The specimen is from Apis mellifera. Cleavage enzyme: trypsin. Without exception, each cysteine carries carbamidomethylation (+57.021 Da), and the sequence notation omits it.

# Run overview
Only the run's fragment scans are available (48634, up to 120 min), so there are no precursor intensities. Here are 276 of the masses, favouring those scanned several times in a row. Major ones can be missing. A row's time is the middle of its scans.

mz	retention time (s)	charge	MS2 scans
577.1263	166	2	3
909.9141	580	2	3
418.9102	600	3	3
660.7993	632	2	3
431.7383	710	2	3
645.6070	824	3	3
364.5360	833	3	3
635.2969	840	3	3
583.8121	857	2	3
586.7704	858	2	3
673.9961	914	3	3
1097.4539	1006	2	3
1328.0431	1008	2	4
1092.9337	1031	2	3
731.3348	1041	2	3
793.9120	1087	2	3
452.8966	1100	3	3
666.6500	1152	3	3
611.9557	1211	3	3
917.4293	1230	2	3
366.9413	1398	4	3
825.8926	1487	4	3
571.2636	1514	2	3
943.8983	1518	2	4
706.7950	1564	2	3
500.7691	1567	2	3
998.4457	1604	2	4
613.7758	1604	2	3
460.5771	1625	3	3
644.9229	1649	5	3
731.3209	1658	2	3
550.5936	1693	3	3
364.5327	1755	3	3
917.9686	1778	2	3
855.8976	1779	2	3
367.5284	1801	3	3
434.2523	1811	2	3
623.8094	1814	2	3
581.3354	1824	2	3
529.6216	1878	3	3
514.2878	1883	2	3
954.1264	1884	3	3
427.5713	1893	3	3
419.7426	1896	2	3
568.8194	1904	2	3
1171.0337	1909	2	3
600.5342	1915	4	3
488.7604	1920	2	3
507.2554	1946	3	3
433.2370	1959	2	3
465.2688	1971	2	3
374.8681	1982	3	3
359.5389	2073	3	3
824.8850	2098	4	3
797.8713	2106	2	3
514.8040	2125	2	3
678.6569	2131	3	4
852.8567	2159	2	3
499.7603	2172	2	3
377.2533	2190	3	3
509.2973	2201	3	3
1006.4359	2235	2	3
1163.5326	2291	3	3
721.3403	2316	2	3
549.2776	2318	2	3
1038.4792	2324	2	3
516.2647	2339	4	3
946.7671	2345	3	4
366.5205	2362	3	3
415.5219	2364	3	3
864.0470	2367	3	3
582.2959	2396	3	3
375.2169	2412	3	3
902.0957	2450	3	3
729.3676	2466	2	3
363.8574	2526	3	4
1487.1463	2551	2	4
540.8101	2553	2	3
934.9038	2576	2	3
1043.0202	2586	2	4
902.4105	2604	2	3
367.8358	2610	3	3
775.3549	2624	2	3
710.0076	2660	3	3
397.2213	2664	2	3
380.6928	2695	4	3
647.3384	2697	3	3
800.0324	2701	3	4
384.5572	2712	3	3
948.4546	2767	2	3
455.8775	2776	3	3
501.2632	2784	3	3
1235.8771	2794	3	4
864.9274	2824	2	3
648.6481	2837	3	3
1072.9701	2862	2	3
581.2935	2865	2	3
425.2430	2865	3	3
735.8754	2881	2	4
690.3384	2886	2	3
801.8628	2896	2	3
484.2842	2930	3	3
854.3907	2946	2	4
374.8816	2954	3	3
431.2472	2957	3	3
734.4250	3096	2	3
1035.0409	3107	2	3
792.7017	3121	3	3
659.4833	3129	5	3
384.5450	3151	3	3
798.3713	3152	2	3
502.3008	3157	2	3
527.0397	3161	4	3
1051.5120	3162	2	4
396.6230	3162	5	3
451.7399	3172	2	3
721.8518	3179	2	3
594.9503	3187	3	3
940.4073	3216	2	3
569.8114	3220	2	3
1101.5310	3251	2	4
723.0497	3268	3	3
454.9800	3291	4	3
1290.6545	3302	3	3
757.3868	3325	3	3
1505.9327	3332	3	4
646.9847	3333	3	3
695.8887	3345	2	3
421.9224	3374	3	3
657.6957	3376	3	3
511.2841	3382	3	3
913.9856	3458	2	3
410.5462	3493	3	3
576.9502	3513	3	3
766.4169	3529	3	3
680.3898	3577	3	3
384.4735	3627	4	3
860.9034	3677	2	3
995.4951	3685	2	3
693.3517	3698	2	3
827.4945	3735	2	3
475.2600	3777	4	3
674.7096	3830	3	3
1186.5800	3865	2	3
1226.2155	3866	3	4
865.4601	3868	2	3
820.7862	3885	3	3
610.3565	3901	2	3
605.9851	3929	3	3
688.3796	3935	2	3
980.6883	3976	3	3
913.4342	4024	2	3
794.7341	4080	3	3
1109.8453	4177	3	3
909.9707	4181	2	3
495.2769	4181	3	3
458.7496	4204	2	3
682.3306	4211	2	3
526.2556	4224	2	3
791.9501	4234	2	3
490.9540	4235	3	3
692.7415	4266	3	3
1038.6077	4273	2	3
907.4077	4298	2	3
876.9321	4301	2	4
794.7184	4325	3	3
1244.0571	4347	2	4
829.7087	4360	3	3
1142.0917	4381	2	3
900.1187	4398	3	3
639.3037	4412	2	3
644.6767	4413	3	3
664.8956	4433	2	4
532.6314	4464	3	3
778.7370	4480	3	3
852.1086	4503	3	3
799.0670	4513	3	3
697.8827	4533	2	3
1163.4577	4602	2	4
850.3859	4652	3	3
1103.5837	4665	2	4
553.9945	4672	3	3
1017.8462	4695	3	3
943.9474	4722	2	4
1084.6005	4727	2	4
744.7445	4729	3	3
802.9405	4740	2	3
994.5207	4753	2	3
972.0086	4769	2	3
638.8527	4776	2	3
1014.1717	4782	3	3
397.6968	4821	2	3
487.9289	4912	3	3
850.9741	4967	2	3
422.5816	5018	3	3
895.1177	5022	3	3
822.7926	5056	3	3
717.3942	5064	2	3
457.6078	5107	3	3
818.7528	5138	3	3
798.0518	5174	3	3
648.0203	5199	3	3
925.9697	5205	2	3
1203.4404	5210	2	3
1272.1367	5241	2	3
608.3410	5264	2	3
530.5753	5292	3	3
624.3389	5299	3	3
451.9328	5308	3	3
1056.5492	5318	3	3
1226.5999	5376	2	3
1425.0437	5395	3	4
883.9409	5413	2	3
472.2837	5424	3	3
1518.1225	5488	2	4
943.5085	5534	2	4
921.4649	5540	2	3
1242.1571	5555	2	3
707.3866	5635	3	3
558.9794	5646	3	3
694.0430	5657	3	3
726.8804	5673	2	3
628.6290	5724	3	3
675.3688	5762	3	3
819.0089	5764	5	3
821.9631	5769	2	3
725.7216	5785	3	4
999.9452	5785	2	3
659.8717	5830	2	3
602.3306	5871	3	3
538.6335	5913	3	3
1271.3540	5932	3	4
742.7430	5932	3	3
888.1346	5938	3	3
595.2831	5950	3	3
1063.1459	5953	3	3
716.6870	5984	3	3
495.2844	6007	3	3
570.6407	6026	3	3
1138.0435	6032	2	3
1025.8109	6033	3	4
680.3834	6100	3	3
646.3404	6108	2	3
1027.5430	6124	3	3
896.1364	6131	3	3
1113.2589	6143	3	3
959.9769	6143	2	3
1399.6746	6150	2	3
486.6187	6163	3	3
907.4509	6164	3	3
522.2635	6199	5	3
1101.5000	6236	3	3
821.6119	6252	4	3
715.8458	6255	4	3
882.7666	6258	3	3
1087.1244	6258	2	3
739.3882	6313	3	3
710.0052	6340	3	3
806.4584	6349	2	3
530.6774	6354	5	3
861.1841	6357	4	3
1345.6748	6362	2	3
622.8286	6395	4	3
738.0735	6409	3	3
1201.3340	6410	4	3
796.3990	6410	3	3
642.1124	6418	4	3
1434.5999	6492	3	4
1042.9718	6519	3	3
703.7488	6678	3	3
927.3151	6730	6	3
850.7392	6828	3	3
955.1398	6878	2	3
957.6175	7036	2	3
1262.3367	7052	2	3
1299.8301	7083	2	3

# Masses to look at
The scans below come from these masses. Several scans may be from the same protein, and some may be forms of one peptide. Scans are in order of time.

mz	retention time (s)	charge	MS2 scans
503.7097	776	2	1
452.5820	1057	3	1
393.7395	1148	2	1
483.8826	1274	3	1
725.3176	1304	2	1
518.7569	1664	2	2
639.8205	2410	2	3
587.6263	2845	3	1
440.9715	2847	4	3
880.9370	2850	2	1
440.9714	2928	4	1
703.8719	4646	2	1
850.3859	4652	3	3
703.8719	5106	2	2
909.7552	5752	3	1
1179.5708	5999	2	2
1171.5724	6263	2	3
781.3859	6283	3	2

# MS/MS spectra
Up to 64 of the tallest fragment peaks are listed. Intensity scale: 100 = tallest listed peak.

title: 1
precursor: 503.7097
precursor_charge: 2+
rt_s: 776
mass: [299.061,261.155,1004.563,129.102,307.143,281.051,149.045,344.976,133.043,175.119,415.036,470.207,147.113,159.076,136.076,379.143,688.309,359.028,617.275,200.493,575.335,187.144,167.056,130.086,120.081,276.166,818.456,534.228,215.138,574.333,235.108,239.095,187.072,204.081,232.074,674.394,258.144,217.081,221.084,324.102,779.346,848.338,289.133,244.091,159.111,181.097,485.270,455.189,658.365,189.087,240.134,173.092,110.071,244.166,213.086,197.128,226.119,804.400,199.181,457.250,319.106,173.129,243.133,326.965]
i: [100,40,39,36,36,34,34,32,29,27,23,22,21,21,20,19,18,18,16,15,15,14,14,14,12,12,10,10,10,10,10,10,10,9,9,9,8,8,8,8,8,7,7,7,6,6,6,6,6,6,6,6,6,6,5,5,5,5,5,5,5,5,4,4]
Interpreted peaks: imm F (120.081); y1-H2O (129.102); y1-NH3 (130.086); imm C(cam) (133.043); imm Y (136.076); y1 (147.113); b2 (159.076); y2-H2O (289.133); y2 (307.143); b3 (319.106); CAF internal (379.143); y3 (470.207); y4 (617.275); y5 (688.309); y6 (848.338)
Peptide matches:
1) SACAFYCK (high, 99%)
Source protein: Carboxylic ester hydrolase (LOC409173, A0A7M7R6Q8)

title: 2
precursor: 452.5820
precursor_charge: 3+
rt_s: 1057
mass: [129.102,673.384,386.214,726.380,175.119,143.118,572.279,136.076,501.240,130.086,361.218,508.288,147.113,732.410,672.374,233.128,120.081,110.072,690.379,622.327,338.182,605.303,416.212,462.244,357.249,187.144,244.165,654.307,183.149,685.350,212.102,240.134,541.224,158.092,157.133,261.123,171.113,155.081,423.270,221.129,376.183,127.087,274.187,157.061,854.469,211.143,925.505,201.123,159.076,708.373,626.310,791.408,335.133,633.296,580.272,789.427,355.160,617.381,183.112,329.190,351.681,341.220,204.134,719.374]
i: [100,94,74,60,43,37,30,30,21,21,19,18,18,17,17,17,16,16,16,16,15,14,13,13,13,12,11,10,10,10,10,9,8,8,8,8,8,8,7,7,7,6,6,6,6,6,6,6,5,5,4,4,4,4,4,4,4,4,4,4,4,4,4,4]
Interpreted peaks: y1-H2O (129.102); y1-NH3 (130.086); imm Y (136.076); a2 (143.118); y1 (147.113); b2 (171.113); y4 (416.212); b9-NH3²⁺ (462.244); PNVGPD internal (580.272); y7-H2O (708.373); y7 (726.380); y8 (854.469); y9 (925.505)
Peptide matches:
1) GIPYAKPNVGPDK (high, 99%)
Source protein: Carboxylic ester hydrolase (LOC409173, A0A7M7R6Q8)
Further peaks fit a co-eluting peptide: EKDDALIADGPGR (3+), giving y1 (175.119); y3 (329.190); y4 (386.214); y5 (501.240); y6 (572.279)

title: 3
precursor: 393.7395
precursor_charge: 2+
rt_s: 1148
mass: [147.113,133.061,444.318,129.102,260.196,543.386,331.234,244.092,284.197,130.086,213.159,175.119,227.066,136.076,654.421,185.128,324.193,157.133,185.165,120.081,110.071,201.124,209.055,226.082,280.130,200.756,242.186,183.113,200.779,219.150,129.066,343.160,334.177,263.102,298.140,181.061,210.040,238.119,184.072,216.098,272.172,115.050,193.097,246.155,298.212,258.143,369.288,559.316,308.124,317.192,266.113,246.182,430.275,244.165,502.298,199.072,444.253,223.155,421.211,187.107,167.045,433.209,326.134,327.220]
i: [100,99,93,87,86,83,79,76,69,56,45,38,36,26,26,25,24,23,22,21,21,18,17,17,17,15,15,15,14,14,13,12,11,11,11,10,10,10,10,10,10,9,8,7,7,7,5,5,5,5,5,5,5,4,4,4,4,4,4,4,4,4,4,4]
Interpreted peaks: y1-H2O (129.102); y1-NH3 (130.086); y1 (147.113); LA-CO internal (157.133); LA internal (185.128); VL-CO internal (185.165); VL internal (213.159); a2 (216.098); b2-H2O (226.082); b2-NH3 (227.066); y2-H2O (242.186); b2 (244.092); y2 (260.196); VLA internal (284.197); LAL internal (298.212); b3-NH3 (326.134); y3 (331.234); b3 (343.160); y4 (444.318); y5 (543.386); y6-NH3 (654.421)
Peptide matches:
1) DQVLALK (fairly high, 85%)
Source protein: Carboxylic ester hydrolase (LOC409173, A0A7M7R6Q8)

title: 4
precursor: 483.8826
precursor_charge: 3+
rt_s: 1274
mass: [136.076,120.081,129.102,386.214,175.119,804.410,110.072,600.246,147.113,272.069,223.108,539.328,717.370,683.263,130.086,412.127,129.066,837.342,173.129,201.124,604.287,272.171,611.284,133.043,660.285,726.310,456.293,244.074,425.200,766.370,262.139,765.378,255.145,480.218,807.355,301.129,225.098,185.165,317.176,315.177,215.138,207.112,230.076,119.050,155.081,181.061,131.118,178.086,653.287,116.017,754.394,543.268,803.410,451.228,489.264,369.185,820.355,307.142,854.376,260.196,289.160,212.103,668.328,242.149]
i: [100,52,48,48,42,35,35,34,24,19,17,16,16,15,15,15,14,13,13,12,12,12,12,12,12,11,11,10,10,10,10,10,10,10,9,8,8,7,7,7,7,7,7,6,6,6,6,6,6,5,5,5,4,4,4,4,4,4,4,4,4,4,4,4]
Interpreted peaks: imm H (110.072); imm F (120.081); imm C(cam) (133.043); imm Y (136.076); y1 (175.119); b2 (230.076); y2 (289.160); y3-NH3 (369.185); y3 (386.214); b4 (480.218); y6 (660.285); y7 (807.355)
Peptide matches:
1) DNIHYFGGCPNR (high, 99%)
Source protein: Carboxylic ester hydrolase (LOC409173, A0A7M7R6Q8)

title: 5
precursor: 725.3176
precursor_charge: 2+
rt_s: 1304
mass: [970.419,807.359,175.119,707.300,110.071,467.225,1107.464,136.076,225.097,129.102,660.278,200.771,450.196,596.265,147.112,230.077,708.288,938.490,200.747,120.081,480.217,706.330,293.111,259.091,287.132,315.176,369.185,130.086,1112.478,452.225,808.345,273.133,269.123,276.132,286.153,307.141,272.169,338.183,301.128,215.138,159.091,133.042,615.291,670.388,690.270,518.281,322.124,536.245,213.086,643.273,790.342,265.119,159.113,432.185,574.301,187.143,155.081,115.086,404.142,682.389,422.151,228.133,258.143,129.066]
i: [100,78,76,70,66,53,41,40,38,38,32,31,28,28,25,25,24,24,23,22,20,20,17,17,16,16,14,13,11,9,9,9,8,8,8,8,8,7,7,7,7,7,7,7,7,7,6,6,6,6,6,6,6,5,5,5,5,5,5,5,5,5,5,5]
The same neutral mass as scan 4, in a different charge state and at about the same time. Recurring here: that scan's b2, b4, y1, y6 and y7.
Interpreted peaks: imm H (110.071); imm F (120.081); imm C(cam) (133.042); imm Y (136.076); y1 (175.119); NI internal (228.133); b2 (230.077); HY-CO internal (273.133); HY internal (301.128); y3-NH3 (369.185); a4 (452.225); b4 (480.217); b5 (643.273); y6 (660.278); b6 (790.342); y7 (807.359); y8 (970.419); y9 (1107.464)
Peptide matches:
1) DNIHYFGGCPNR (high, 99%)
Source protein: Carboxylic ester hydrolase (LOC409173, A0A7M7R6Q8)

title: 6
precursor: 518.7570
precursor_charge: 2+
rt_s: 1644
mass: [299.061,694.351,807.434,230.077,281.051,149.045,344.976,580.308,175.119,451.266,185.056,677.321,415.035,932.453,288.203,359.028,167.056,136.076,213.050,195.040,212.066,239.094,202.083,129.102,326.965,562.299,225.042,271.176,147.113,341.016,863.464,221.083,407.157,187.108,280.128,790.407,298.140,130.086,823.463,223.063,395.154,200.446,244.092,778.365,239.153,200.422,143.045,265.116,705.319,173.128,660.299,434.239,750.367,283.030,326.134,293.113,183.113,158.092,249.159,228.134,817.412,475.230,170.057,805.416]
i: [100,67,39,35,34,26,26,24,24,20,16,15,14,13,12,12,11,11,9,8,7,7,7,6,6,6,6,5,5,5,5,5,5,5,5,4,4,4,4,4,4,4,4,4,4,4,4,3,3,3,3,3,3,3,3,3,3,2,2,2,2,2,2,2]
Interpreted peaks: imm Y (136.076); y1-NH3 (158.092); y1 (175.119); a2 (202.083); b2-H2O (212.066); b2-NH3 (213.050); NL internal (228.134); b2 (230.077); NE internal (244.092); EY-CO internal (265.116); y2-NH3 (271.176); y2 (288.203); EY internal (293.113); b3-NH3 (326.134); NEY internal (407.157); y3-NH3 (434.239); y3 (451.266); y4-H2O (562.299); y4 (580.308); y5-NH3 (677.321); y5 (694.351); y6-NH3 (790.407); y6 (807.434)
Peptide matches:
1) DNLNEYIR (high, 99%)
Source protein: Carboxylic ester hydrolase (LOC409173, A0A7M7R6Q8)

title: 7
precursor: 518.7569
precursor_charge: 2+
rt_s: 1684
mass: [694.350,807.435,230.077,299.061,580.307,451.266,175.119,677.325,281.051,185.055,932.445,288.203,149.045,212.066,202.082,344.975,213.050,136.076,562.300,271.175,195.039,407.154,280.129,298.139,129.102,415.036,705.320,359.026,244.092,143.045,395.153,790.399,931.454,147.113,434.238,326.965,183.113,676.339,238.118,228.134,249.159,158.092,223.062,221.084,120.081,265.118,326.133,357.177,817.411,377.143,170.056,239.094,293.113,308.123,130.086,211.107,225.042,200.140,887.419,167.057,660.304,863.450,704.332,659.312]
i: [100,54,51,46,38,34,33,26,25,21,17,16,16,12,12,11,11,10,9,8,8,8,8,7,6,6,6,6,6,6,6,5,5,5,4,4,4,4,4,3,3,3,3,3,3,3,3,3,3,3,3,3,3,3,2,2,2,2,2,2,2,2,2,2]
Same precursor as scan 6. The peaks in common include that scan's b2, y1, y2, y3, y4, y5 and y6.
Interpreted peaks: imm Y (136.076); y1-NH3 (158.092); y1 (175.119); NL-CO internal (200.140); a2 (202.082); b2-H2O (212.066); b2-NH3 (213.050); NL internal (228.134); b2 (230.077); NE internal (244.092); EY-CO internal (265.118); y2-NH3 (271.175); y2 (288.203); EY internal (293.113); b3-NH3 (326.133); LNE internal (357.177); NEY internal (407.154); y3-NH3 (434.238); y3 (451.266); y4-H2O (562.300); y4 (580.307); y5-H2O (676.339); y5-NH3 (677.325); y5 (694.350); y6 (807.435)
Peptide matches:
1) DNLNEYIR (high, 99%)
Source protein: Carboxylic ester hydrolase (LOC409173, A0A7M7R6Q8)

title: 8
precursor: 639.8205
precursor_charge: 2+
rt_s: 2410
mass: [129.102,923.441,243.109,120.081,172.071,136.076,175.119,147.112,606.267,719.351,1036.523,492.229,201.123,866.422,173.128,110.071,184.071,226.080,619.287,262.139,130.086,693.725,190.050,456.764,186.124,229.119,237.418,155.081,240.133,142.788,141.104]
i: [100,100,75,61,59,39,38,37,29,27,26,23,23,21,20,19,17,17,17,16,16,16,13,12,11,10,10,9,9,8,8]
Interpreted peaks: imm F (120.081); y1-H2O (129.102); y1-NH3 (130.086); y1 (147.112); b2 (172.071); b3-NH3 (226.080); b3 (243.109); y2 (262.139); y4 (492.229); y5 (606.267); y6 (719.351); y7 (866.422); y8 (923.441); y9 (1036.523)
Peptide matches:
1) NGALGFLNTEDK (high, 99%)
Source protein: Carboxylic ester hydrolase (LOC409173, A0A7M7R6Q8)

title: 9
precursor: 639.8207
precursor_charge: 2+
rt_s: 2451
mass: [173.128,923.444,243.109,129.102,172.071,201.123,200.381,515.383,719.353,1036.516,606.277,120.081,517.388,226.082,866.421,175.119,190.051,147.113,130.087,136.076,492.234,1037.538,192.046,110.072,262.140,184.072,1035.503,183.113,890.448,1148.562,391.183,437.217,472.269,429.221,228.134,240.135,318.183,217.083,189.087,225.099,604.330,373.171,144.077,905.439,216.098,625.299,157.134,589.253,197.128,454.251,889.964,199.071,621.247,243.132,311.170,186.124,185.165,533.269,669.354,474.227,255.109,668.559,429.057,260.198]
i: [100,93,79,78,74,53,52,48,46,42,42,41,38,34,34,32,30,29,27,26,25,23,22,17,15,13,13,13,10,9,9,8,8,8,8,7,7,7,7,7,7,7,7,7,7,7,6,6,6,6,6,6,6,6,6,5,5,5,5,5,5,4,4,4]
The same precursor as scan 8. Shared peaks include that scan's y1, y2, y4, y5, y6, y7, y8 and y9.
Interpreted peaks: imm F (120.081); y1-H2O (129.102); y1-NH3 (130.087); a2 (144.077); y1 (147.113); b2 (172.071); NT internal (216.098); b3-H2O (225.099); b3-NH3 (226.082); LN internal (228.134); b3 (243.109); y2 (262.140); LGF internal (318.183); y3-H2O (373.171); y3 (391.183); y4-H2O (474.227); y4 (492.234); y5-NH3 (589.253); y5 (606.277); y6 (719.353); y7 (866.421); y8-H2O (905.439); y8 (923.444); y9 (1036.516)
Peptide matches:
1) NGALGFLNTEDK (high, 99%)
Source protein: Carboxylic ester hydrolase (LOC409173, A0A7M7R6Q8)

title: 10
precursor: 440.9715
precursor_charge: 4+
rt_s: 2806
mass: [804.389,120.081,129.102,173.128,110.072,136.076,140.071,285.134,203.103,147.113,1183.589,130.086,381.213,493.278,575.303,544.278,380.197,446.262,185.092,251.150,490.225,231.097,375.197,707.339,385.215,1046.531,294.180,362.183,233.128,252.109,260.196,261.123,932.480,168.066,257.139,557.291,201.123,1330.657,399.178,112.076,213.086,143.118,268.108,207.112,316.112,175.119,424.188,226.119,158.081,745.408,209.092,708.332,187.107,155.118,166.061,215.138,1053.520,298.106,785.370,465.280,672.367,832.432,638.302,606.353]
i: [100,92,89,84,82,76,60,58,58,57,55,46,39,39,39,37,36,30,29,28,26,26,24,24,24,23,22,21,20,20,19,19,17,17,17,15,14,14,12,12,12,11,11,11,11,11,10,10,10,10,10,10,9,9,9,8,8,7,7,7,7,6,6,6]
Interpreted peaks: imm H (110.072); imm F (120.081); y1-H2O (129.102); y1-NH3 (130.086); imm Y (136.076); y1 (147.113); TV-CO internal (173.128); TV internal (201.123); a2 (203.103); b2-H2O (213.086); b2 (231.097); PY-CO internal (233.128); HN internal (252.109); FH-CO internal (257.139); PY internal (261.123); FH internal (285.134); y2 (294.180); y3 (381.213); FHN internal (399.178); PYY internal (424.188); y4 (544.278); y5 (707.339); y6 (804.389); y7 (932.480); y8 (1046.531); y9 (1183.589); y10 (1330.657)
Peptide matches:
1) TETVFHNKPYYSFK (high, 99%)
Source protein: Carboxylic ester hydrolase (LOC409173, A0A7M7R6Q8)

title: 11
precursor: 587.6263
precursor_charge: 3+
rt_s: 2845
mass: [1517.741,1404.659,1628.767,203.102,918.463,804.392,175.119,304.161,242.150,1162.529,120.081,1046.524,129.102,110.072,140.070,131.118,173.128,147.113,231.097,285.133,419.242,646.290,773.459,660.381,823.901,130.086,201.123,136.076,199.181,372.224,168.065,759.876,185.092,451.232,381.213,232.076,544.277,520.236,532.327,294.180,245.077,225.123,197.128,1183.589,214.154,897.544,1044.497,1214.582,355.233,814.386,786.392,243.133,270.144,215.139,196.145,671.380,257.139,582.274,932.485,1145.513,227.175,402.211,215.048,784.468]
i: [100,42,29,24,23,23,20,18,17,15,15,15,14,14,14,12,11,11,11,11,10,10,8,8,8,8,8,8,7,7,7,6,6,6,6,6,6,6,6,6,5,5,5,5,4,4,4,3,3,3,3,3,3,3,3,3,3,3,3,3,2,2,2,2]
Same neutral mass as scan 10, at another charge. Shared peaks include that scan's y1, y2, y3, y4, y6, y7, y8 and y9.
Interpreted peaks: imm H (110.072); imm F (120.081); y1-H2O (129.102); y1-NH3 (130.086); imm Y (136.076); y1 (147.113); a2 (203.102); b2 (231.097); y2 (294.180); y3 (381.213); y4 (544.277); y6 (804.392); y7 (932.485); y8 (1046.524); y9 (1183.589)
Peptide matches:
1) TETVFHNKPYYSFK (high, 99%)
Source protein: Carboxylic ester hydrolase (LOC409173, A0A7M7R6Q8)

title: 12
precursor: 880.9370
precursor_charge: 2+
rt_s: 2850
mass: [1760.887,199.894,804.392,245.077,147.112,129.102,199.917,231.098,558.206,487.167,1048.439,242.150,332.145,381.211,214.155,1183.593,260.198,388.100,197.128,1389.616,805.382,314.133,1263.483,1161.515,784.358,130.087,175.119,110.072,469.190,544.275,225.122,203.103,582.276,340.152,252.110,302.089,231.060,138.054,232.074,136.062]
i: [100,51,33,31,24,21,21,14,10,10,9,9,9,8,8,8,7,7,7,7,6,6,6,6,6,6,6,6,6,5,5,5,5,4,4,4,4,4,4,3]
The same neutral mass as scan 11, at another charge and at about the same time. Recurring here: that scan's b2, y1, y3, y4, y6 and y9.
Interpreted peaks: imm H (110.072); y1-H2O (129.102); y1-NH3 (130.087); y1 (147.112); a2 (203.103); b2 (231.098); b3-H2O (314.133); b3 (332.145); y3 (381.211); y4 (544.275); y6 (804.392); y9 (1183.593)
Peptide matches:
1) TETVFHNKPYYSFK (high, 99%)
Source protein: Carboxylic ester hydrolase (LOC409173, A0A7M7R6Q8)

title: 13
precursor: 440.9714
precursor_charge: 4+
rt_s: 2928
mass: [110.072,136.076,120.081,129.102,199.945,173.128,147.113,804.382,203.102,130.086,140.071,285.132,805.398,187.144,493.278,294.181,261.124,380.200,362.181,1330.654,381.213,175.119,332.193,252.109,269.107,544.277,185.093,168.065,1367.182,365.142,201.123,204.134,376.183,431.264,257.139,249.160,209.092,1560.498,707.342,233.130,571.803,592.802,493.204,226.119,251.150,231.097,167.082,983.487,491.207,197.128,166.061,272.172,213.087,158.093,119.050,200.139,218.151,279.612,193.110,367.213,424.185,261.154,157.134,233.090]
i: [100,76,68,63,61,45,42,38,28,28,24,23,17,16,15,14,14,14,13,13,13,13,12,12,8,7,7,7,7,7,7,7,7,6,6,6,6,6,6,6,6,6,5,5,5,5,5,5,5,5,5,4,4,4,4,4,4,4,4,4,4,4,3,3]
Same precursor as scan 10, but 2 min later. The peaks in common include scan 10's b2, y1, y2, y3, y4, y5 and y10.
Interpreted peaks: imm H (110.072); imm F (120.081); y1-H2O (129.102); y1-NH3 (130.086); imm Y (136.076); y1 (147.113); TV-CO internal (173.128); TV internal (201.123); a2 (203.102); b2-H2O (213.087); b2 (231.097); PY-CO internal (233.130); HN internal (252.109); PY internal (261.124); y2 (294.181); y3 (381.213); PYY internal (424.185); y4 (544.277); y5 (707.342); y10 (1330.654)
Peptide matches:
1) TETVFHNKPYYSFK (high, 99%)
Source protein: Carboxylic ester hydrolase (LOC409173, A0A7M7R6Q8)

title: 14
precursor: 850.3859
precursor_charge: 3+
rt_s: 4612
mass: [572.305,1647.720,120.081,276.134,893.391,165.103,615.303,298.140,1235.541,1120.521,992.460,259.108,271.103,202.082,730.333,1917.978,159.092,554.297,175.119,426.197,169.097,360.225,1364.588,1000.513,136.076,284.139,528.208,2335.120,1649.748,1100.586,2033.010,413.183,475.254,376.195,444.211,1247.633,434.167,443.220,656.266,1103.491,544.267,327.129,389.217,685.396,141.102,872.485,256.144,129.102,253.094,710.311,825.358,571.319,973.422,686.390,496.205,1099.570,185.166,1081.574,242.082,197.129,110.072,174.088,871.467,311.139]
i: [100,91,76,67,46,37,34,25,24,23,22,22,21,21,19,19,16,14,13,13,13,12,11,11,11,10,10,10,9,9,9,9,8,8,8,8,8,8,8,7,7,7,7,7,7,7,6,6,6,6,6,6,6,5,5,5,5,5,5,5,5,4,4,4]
Interpreted peaks: imm H (110.072); imm F (120.081); imm Y (136.076); PA-CO internal (141.102); imm W (159.092); PA internal (169.097); y1 (175.119); PW-CO internal (256.144); b2-NH3 (259.108); b2 (276.134); PW internal (284.139); EPA internal (298.140); b3 (389.217); EPW internal (413.183); y3 (443.220); PWED internal (528.208); y4 (544.267); y5 (615.303); PWEDQ internal (656.266); PAEPWE internal (710.311); y6 (730.333); y7 (893.391); y8 (992.460); y9-NH3 (1103.491); y9 (1120.521); y10 (1235.541); y11 (1364.588); y13 (1647.720)
Peptide matches:
1) FQISEPAEPWEDQVYDATMHR (high, 99%)
Source protein: Carboxylic ester hydrolase (LOC409173, A0A7M7R6Q8)

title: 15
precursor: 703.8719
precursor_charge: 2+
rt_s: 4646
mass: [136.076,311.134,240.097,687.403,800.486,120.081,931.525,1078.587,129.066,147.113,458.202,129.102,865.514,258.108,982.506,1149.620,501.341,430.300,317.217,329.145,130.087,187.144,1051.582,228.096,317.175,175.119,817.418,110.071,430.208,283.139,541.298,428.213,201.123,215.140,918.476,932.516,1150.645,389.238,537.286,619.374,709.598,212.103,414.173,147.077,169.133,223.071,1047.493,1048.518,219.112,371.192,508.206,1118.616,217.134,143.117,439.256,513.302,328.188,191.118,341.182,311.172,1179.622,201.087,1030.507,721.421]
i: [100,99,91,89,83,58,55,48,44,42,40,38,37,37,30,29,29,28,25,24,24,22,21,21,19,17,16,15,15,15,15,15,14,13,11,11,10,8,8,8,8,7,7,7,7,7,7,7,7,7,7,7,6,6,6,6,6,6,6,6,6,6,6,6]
Interpreted peaks: imm F (120.081); y1-H2O (129.102); y1-NH3 (130.087); y1 (147.113); AF-CO internal (191.118); EA internal (201.087); AF internal (219.112); b2-H2O (240.097); b2 (258.108); b3-H2O (311.134); y3 (317.217); b3 (329.145); LGEA internal (371.192); y4 (430.300); b4-H2O (458.202); y5 (501.341); y7 (687.403); y8 (800.486); y9 (931.525); y10 (1078.587); y11 (1149.620)
Peptide matches:
1) EQAFMLGEALGIK (high, 99%)
Source protein: Carboxylic ester hydrolase (LOC409173, A0A7M7R6Q8)

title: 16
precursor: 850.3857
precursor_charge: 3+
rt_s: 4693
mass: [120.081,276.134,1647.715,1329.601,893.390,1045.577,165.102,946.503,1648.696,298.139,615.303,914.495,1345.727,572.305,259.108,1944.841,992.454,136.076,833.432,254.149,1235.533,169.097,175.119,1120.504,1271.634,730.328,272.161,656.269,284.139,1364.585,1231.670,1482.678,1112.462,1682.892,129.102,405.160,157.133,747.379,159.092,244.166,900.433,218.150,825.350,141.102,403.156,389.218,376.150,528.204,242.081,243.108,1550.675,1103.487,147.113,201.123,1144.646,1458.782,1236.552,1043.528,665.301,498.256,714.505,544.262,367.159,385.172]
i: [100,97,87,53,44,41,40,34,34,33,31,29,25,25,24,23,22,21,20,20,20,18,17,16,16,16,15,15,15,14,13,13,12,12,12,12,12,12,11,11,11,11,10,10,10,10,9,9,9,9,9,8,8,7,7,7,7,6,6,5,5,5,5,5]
The same precursor as scan 14. The peaks in common include scan 14's y5, y6, y7, y8, y9, y10, y11 and y13.
Interpreted peaks: imm F (120.081); imm Y (136.076); PA-CO internal (141.102); imm W (159.092); PA internal (169.097); y1 (175.119); IS internal (201.123); b2-NH3 (259.108); b2 (276.134); PW internal (284.139); EPA internal (298.139); SEPA internal (385.172); b3 (389.218); PWED internal (528.204); y4 (544.262); y5 (615.303); PWEDQ internal (656.269); y6 (730.328); y7 (893.390); y8 (992.454); y9-NH3 (1103.487); y9 (1120.504); y10 (1235.533); y11 (1364.585); y12 (1550.675); y13 (1647.715); y16 (1944.841)
Peptide matches:
1) FQISEPAEPWEDQVYDATMHR (high, 99%)
Source protein: Carboxylic ester hydrolase (LOC409173, A0A7M7R6Q8)

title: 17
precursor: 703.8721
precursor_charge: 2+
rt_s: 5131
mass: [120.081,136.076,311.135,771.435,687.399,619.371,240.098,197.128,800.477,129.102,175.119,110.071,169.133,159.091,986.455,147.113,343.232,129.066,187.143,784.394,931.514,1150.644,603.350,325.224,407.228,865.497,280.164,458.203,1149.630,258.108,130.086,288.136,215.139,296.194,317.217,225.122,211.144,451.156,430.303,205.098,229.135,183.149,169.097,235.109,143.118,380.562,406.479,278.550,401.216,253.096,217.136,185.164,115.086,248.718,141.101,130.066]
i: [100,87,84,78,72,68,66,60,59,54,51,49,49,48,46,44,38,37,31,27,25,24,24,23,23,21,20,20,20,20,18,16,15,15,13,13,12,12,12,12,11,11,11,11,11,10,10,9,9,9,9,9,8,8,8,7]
Same precursor as scan 15, but 8 min later. Shared peaks include that scan's b2, y1, y3, y4, y7, y8, y9 and y11.
Interpreted peaks: imm F (120.081); y1-H2O (129.102); y1-NH3 (130.086); y1 (147.113); b2-H2O (240.098); b2 (258.108); b3-H2O (311.135); y3 (317.217); y4 (430.303); b4-H2O (458.203); y7 (687.399); y8 (800.477); y9 (931.514); y11 (1149.630)
Peptide matches:
1) EQAFMLGEALGIK (high, 99%)
Source protein: Carboxylic ester hydrolase (LOC409173, A0A7M7R6Q8)

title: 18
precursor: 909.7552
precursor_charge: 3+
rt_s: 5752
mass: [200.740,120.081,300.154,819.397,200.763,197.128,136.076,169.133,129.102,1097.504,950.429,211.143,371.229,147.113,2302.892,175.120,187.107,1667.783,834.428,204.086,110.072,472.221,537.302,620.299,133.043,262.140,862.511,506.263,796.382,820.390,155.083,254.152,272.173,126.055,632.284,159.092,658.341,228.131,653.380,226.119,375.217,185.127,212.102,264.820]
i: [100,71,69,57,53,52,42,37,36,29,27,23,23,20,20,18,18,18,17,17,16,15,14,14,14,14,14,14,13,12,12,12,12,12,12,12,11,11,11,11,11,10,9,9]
Interpreted peaks: imm F (120.081); y1-H2O (129.102); imm C(cam) (133.043); y1 (147.113); b2 (185.127); y2 (262.140); b3 (300.154); y3 (375.217); PVMSG internal (472.221); y4 (506.263); y5 (620.299); y7 (819.397); y8 (950.429); y9 (1097.504)
Peptide matches:
1) IADVPVMSGITADECAFMAQNMIDK (fairly high, 90%)
Source protein: Carboxylic ester hydrolase (LOC409173, A0A7M7R6Q8)

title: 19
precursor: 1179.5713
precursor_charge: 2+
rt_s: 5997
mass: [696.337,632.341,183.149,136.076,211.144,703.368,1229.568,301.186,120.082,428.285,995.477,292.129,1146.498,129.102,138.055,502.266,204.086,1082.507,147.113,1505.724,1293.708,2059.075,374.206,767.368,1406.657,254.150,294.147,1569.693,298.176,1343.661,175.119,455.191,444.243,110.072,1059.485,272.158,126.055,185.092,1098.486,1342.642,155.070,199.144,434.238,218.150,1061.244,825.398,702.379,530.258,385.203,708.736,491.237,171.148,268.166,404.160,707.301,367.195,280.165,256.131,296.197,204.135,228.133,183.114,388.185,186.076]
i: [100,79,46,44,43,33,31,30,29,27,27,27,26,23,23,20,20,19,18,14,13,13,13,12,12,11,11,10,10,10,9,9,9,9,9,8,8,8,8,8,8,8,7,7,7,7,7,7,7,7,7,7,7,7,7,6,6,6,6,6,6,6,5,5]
Interpreted peaks: imm F (120.082); y1-H2O (129.102); imm Y (136.076); y1 (147.113); b2-H2O (183.114); SPI-H2O internal (280.165); y2 (294.147); SPI internal (298.176); b4-H2O (367.195); PIY internal (374.206); b4 (385.203); y4-CH4SO (434.238); YQY internal (455.191); PIYQ internal (502.266); y6-CH4SO (632.341); y6 (696.337); y7 (767.368); y9-CH4SO (995.477); y9 (1059.485); y10-CH4SO (1082.507); y10 (1146.498); y11-CH4SO (1229.568); y12 (1406.657); y13-CH4SO (1505.724); y13 (1569.693)
Peptide matches:
1) ISSPIYQYLFSYEAPTGFM[Oxidation]K (fairly high, 90%)
Source protein: Carboxylic ester hydrolase (LOC409173, A0A7M7R6Q8)

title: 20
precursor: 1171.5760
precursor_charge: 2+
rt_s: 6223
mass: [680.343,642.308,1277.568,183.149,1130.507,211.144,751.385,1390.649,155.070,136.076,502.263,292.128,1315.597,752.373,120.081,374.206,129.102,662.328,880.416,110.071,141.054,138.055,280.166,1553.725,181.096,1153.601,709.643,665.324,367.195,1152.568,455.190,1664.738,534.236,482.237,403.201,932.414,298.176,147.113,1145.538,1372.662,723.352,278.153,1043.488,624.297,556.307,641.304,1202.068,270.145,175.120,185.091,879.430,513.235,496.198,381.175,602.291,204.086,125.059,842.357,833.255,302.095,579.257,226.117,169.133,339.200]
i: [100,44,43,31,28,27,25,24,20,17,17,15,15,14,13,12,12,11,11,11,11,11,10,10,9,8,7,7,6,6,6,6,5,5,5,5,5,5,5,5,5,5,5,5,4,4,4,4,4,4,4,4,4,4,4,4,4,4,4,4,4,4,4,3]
Relative to scan 19, this peptide measures about 15.99 Da lighter. Recurring here: that scan's y1. Shifted by that mass: scan 19's y2 to 278.153, y6 to 680.343, y7 to 751.385, y9 to 1043.488, y10 to 1130.507.
Interpreted peaks: imm F (120.081); y1-H2O (129.102); imm Y (136.076); y1 (147.113); PI-CO internal (183.149); SP internal (185.091); PI internal (211.144); b3-H2O (270.145); y2 (278.153); SPI-H2O internal (280.166); YQ internal (292.128); SPI internal (298.176); b4-H2O (367.195); PIY internal (374.206); YQY internal (455.190); y4 (482.237); PIYQ internal (502.263); PTGFM internal (534.236); y6-H2O (662.328); PIYQY internal (665.324); y6 (680.343); y7 (751.385); y8 (880.416); y9 (1043.488); y10 (1130.507); y11 (1277.568); y12-H2O (1372.662); y12 (1390.649); y13 (1553.725); y14-NH3 (1664.738)
Peptide matches:
1) ISSPIYQYLFSYEAPTGFMK (high, 99%)
Source protein: Carboxylic ester hydrolase (LOC409173, A0A7M7R6Q8)

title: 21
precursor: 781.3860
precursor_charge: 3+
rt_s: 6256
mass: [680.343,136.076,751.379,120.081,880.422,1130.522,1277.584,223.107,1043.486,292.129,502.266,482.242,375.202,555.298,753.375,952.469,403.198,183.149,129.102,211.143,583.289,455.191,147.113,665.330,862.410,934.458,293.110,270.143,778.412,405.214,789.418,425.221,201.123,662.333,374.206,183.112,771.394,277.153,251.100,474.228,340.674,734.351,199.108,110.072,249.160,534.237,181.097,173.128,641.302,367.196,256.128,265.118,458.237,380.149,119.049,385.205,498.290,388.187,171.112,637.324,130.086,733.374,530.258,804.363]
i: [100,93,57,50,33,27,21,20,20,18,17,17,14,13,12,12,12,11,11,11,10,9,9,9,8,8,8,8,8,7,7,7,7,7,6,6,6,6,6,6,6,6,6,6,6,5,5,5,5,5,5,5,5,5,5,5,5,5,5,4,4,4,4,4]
The same neutral mass as scan 20, at another charge. Recurring here: that scan's y1, y4, y6, y7, y8, y9, y10 and y11.
Interpreted peaks: imm F (120.081); y1-H2O (129.102); y1-NH3 (130.086); imm Y (136.076); y1 (147.113); PT-CO internal (171.112); a2 (173.128); PT-H2O internal (181.097); b2-H2O (183.112); PI-CO internal (183.149); PT internal (199.108); b2 (201.123); PI internal (211.143); SY-CO internal (223.107); IY-CO internal (249.160); SY internal (251.100); PTG internal (256.128); YE-CO internal (265.118); b3-H2O (270.143); IY internal (277.153); YQ internal (292.129); YE internal (293.110); y6²⁺ (340.674); b4-H2O (367.196); PIY internal (374.206); b4 (385.205); PTGF internal (403.198); IYQ internal (405.214); y3 (425.221); YQY internal (455.191); y4 (482.242); b5 (498.290); PIYQ internal (502.266); PTGFM internal (534.237); y5 (583.289); y6-H2O (662.333); PIYQY internal (665.330); y6 (680.343); y7-H2O (733.374); y7-NH3 (734.351); y7 (751.379); b7-H2O (771.394); PIYQYL internal (778.412); b7 (789.418); y8-H2O (862.410); y8 (880.422); b8-H2O (934.458); b8 (952.469); y9 (1043.486); y10 (1130.522); y11 (1277.584)
Peptide matches:
1) ISSPIYQYLFSYEAPTGFMK (high, 99%)
Source protein: Carboxylic ester hydrolase (LOC409173, A0A7M7R6Q8)

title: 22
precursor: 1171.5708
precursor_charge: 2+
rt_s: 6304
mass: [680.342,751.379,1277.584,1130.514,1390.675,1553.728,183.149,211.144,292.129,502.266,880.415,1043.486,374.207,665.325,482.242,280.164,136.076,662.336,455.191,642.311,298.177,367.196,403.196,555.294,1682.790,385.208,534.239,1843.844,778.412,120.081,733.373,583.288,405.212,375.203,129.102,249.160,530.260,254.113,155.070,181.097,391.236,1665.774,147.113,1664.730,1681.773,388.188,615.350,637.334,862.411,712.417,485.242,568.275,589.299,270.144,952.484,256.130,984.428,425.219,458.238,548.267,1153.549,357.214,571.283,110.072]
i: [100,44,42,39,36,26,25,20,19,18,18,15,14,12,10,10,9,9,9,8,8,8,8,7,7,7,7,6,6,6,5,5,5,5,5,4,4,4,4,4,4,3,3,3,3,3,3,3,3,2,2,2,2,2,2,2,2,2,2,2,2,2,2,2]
The same neutral mass as scan 21, at another charge. Shared peaks include scan 21's y4, y5, y6, y7, y8, y9, y10 and y11.
Interpreted peaks: imm F (120.081); y1-H2O (129.102); imm Y (136.076); y1 (147.113); PI-CO internal (183.149); PI internal (211.144); PTG internal (256.130); b3-H2O (270.144); SPI-H2O internal (280.164); YQ internal (292.129); SPI internal (298.177); a4 (357.214); b4-H2O (367.196); PIY internal (374.207); b4 (385.208); PTGF internal (403.196); IYQ internal (405.212); y3 (425.219); YQY internal (455.191); y4 (482.242); PIYQ internal (502.266); PTGFM internal (534.239); IYQY internal (568.275); y5 (583.288); y6-H2O (662.336); PIYQY internal (665.325); y6 (680.342); y7-H2O (733.373); y7 (751.379); PIYQYL internal (778.412); y8-H2O (862.411); y8 (880.415); b8 (952.484); y9 (1043.486); y10 (1130.514); y11 (1277.584); y12 (1390.675); y13 (1553.728); y14 (1681.773)
Peptide matches:
1) ISSPIYQYLFSYEAPTGFMK (fairly high, 95%)
Source protein: Carboxylic ester hydrolase (LOC409173, A0A7M7R6Q8)

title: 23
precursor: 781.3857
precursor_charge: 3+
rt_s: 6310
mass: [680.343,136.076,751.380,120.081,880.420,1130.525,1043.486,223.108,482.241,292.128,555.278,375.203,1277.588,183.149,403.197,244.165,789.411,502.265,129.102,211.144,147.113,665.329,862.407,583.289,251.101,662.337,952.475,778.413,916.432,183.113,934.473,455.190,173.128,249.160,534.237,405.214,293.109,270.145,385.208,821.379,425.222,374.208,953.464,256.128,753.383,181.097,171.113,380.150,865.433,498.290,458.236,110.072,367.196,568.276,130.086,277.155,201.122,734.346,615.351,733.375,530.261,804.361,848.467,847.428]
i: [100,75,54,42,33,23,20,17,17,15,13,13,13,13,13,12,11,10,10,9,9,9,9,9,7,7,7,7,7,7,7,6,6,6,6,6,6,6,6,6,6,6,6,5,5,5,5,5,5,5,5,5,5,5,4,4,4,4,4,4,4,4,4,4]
Same precursor as scan 21. Recurring here: that scan's y4, y5, y6, y7, y8, y9, y10 and y11.
Interpreted peaks: imm F (120.081); y1-H2O (129.102); y1-NH3 (130.086); imm Y (136.076); y1 (147.113); a2 (173.128); b2-H2O (183.113); PI-CO internal (183.149); b2 (201.122); PI internal (211.144); SY-CO internal (223.108); IY-CO internal (249.160); SY internal (251.101); PTG internal (256.128); b3-H2O (270.145); IY internal (277.155); YQ internal (292.128); b4-H2O (367.196); PIY internal (374.208); b4 (385.208); PTGF internal (403.197); IYQ internal (405.214); y3 (425.222); YQY internal (455.190); y4 (482.241); b5 (498.290); PIYQ internal (502.265); PTGFM internal (534.237); IYQY internal (568.276); y5 (583.289); y6-H2O (662.337); PIYQY internal (665.329); y6 (680.343); y7-H2O (733.375); y7-NH3 (734.346); y7 (751.380); PIYQYL internal (778.413); b7 (789.411); y8-H2O (862.407); y8 (880.420); b8-H2O (934.473); b8 (952.475); y9 (1043.486); y10 (1130.525); y11 (1277.588)
Peptide matches:
1) ISSPIYQYLFSYEAPTGFMK (high, 99%)
Source protein: Carboxylic ester hydrolase (LOC409173, A0A7M7R6Q8)

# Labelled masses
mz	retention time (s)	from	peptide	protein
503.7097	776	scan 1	SACAFYCK	Carboxylic ester hydrolase (A0A7M7R6Q8)
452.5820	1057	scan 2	GIPYAKPNVGPDK	Carboxylic ester hydrolase (A0A7M7R6Q8)
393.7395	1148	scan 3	DQVLALK	Carboxylic ester hydrolase (A0A7M7R6Q8)
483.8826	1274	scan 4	DNIHYFGGCPNR	Carboxylic ester hydrolase (A0A7M7R6Q8)
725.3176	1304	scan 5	DNIHYFGGCPNR	Carboxylic ester hydrolase (A0A7M7R6Q8)
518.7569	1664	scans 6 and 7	DNLNEYIR	Carboxylic ester hydrolase (A0A7M7R6Q8)
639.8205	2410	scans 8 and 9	NGALGFLNTEDK	Carboxylic ester hydrolase (A0A7M7R6Q8)
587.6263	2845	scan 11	TETVFHNKPYYSFK	Carboxylic ester hydrolase (A0A7M7R6Q8)
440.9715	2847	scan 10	TETVFHNKPYYSFK	Carboxylic ester hydrolase (A0A7M7R6Q8)
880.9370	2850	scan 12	TETVFHNKPYYSFK	Carboxylic ester hydrolase (A0A7M7R6Q8)
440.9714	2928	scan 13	TETVFHNKPYYSFK	Carboxylic ester hydrolase (A0A7M7R6Q8)
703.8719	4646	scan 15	EQAFMLGEALGIK	Carboxylic ester hydrolase (A0A7M7R6Q8)
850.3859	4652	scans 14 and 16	FQISEPAEPWEDQVYDATMHR	Carboxylic ester hydrolase (A0A7M7R6Q8)
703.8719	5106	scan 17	EQAFMLGEALGIK	Carboxylic ester hydrolase (A0A7M7R6Q8)
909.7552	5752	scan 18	IADVPVMSGITADECAFMAQNMIDK	Carboxylic ester hydrolase (A0A7M7R6Q8)
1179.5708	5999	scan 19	ISSPIYQYLFSYEAPTGFM[Oxidation]K	Carboxylic ester hydrolase (A0A7M7R6Q8)
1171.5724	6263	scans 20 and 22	ISSPIYQYLFSYEAPTGFMK	Carboxylic ester hydrolase (A0A7M7R6Q8)
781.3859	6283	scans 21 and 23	ISSPIYQYLFSYEAPTGFMK	Carboxylic ester hydrolase (A0A7M7R6Q8)

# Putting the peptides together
- Scans 1, 2, 3, 4, 5, 6, 7, 8, 9, 10, 11, 12, 13, 14, 15, 16, 17, 18, 19, 20, 21, 22 and 23: 11 peptides of Carboxylic ester hydrolase (LOC409173, A0A7M7R6Q8). These scans cover residues 36-91, 158-169, 179-185, 189-200, 248-260, 327-351, 395-402 and 424-443 of its 548 residues.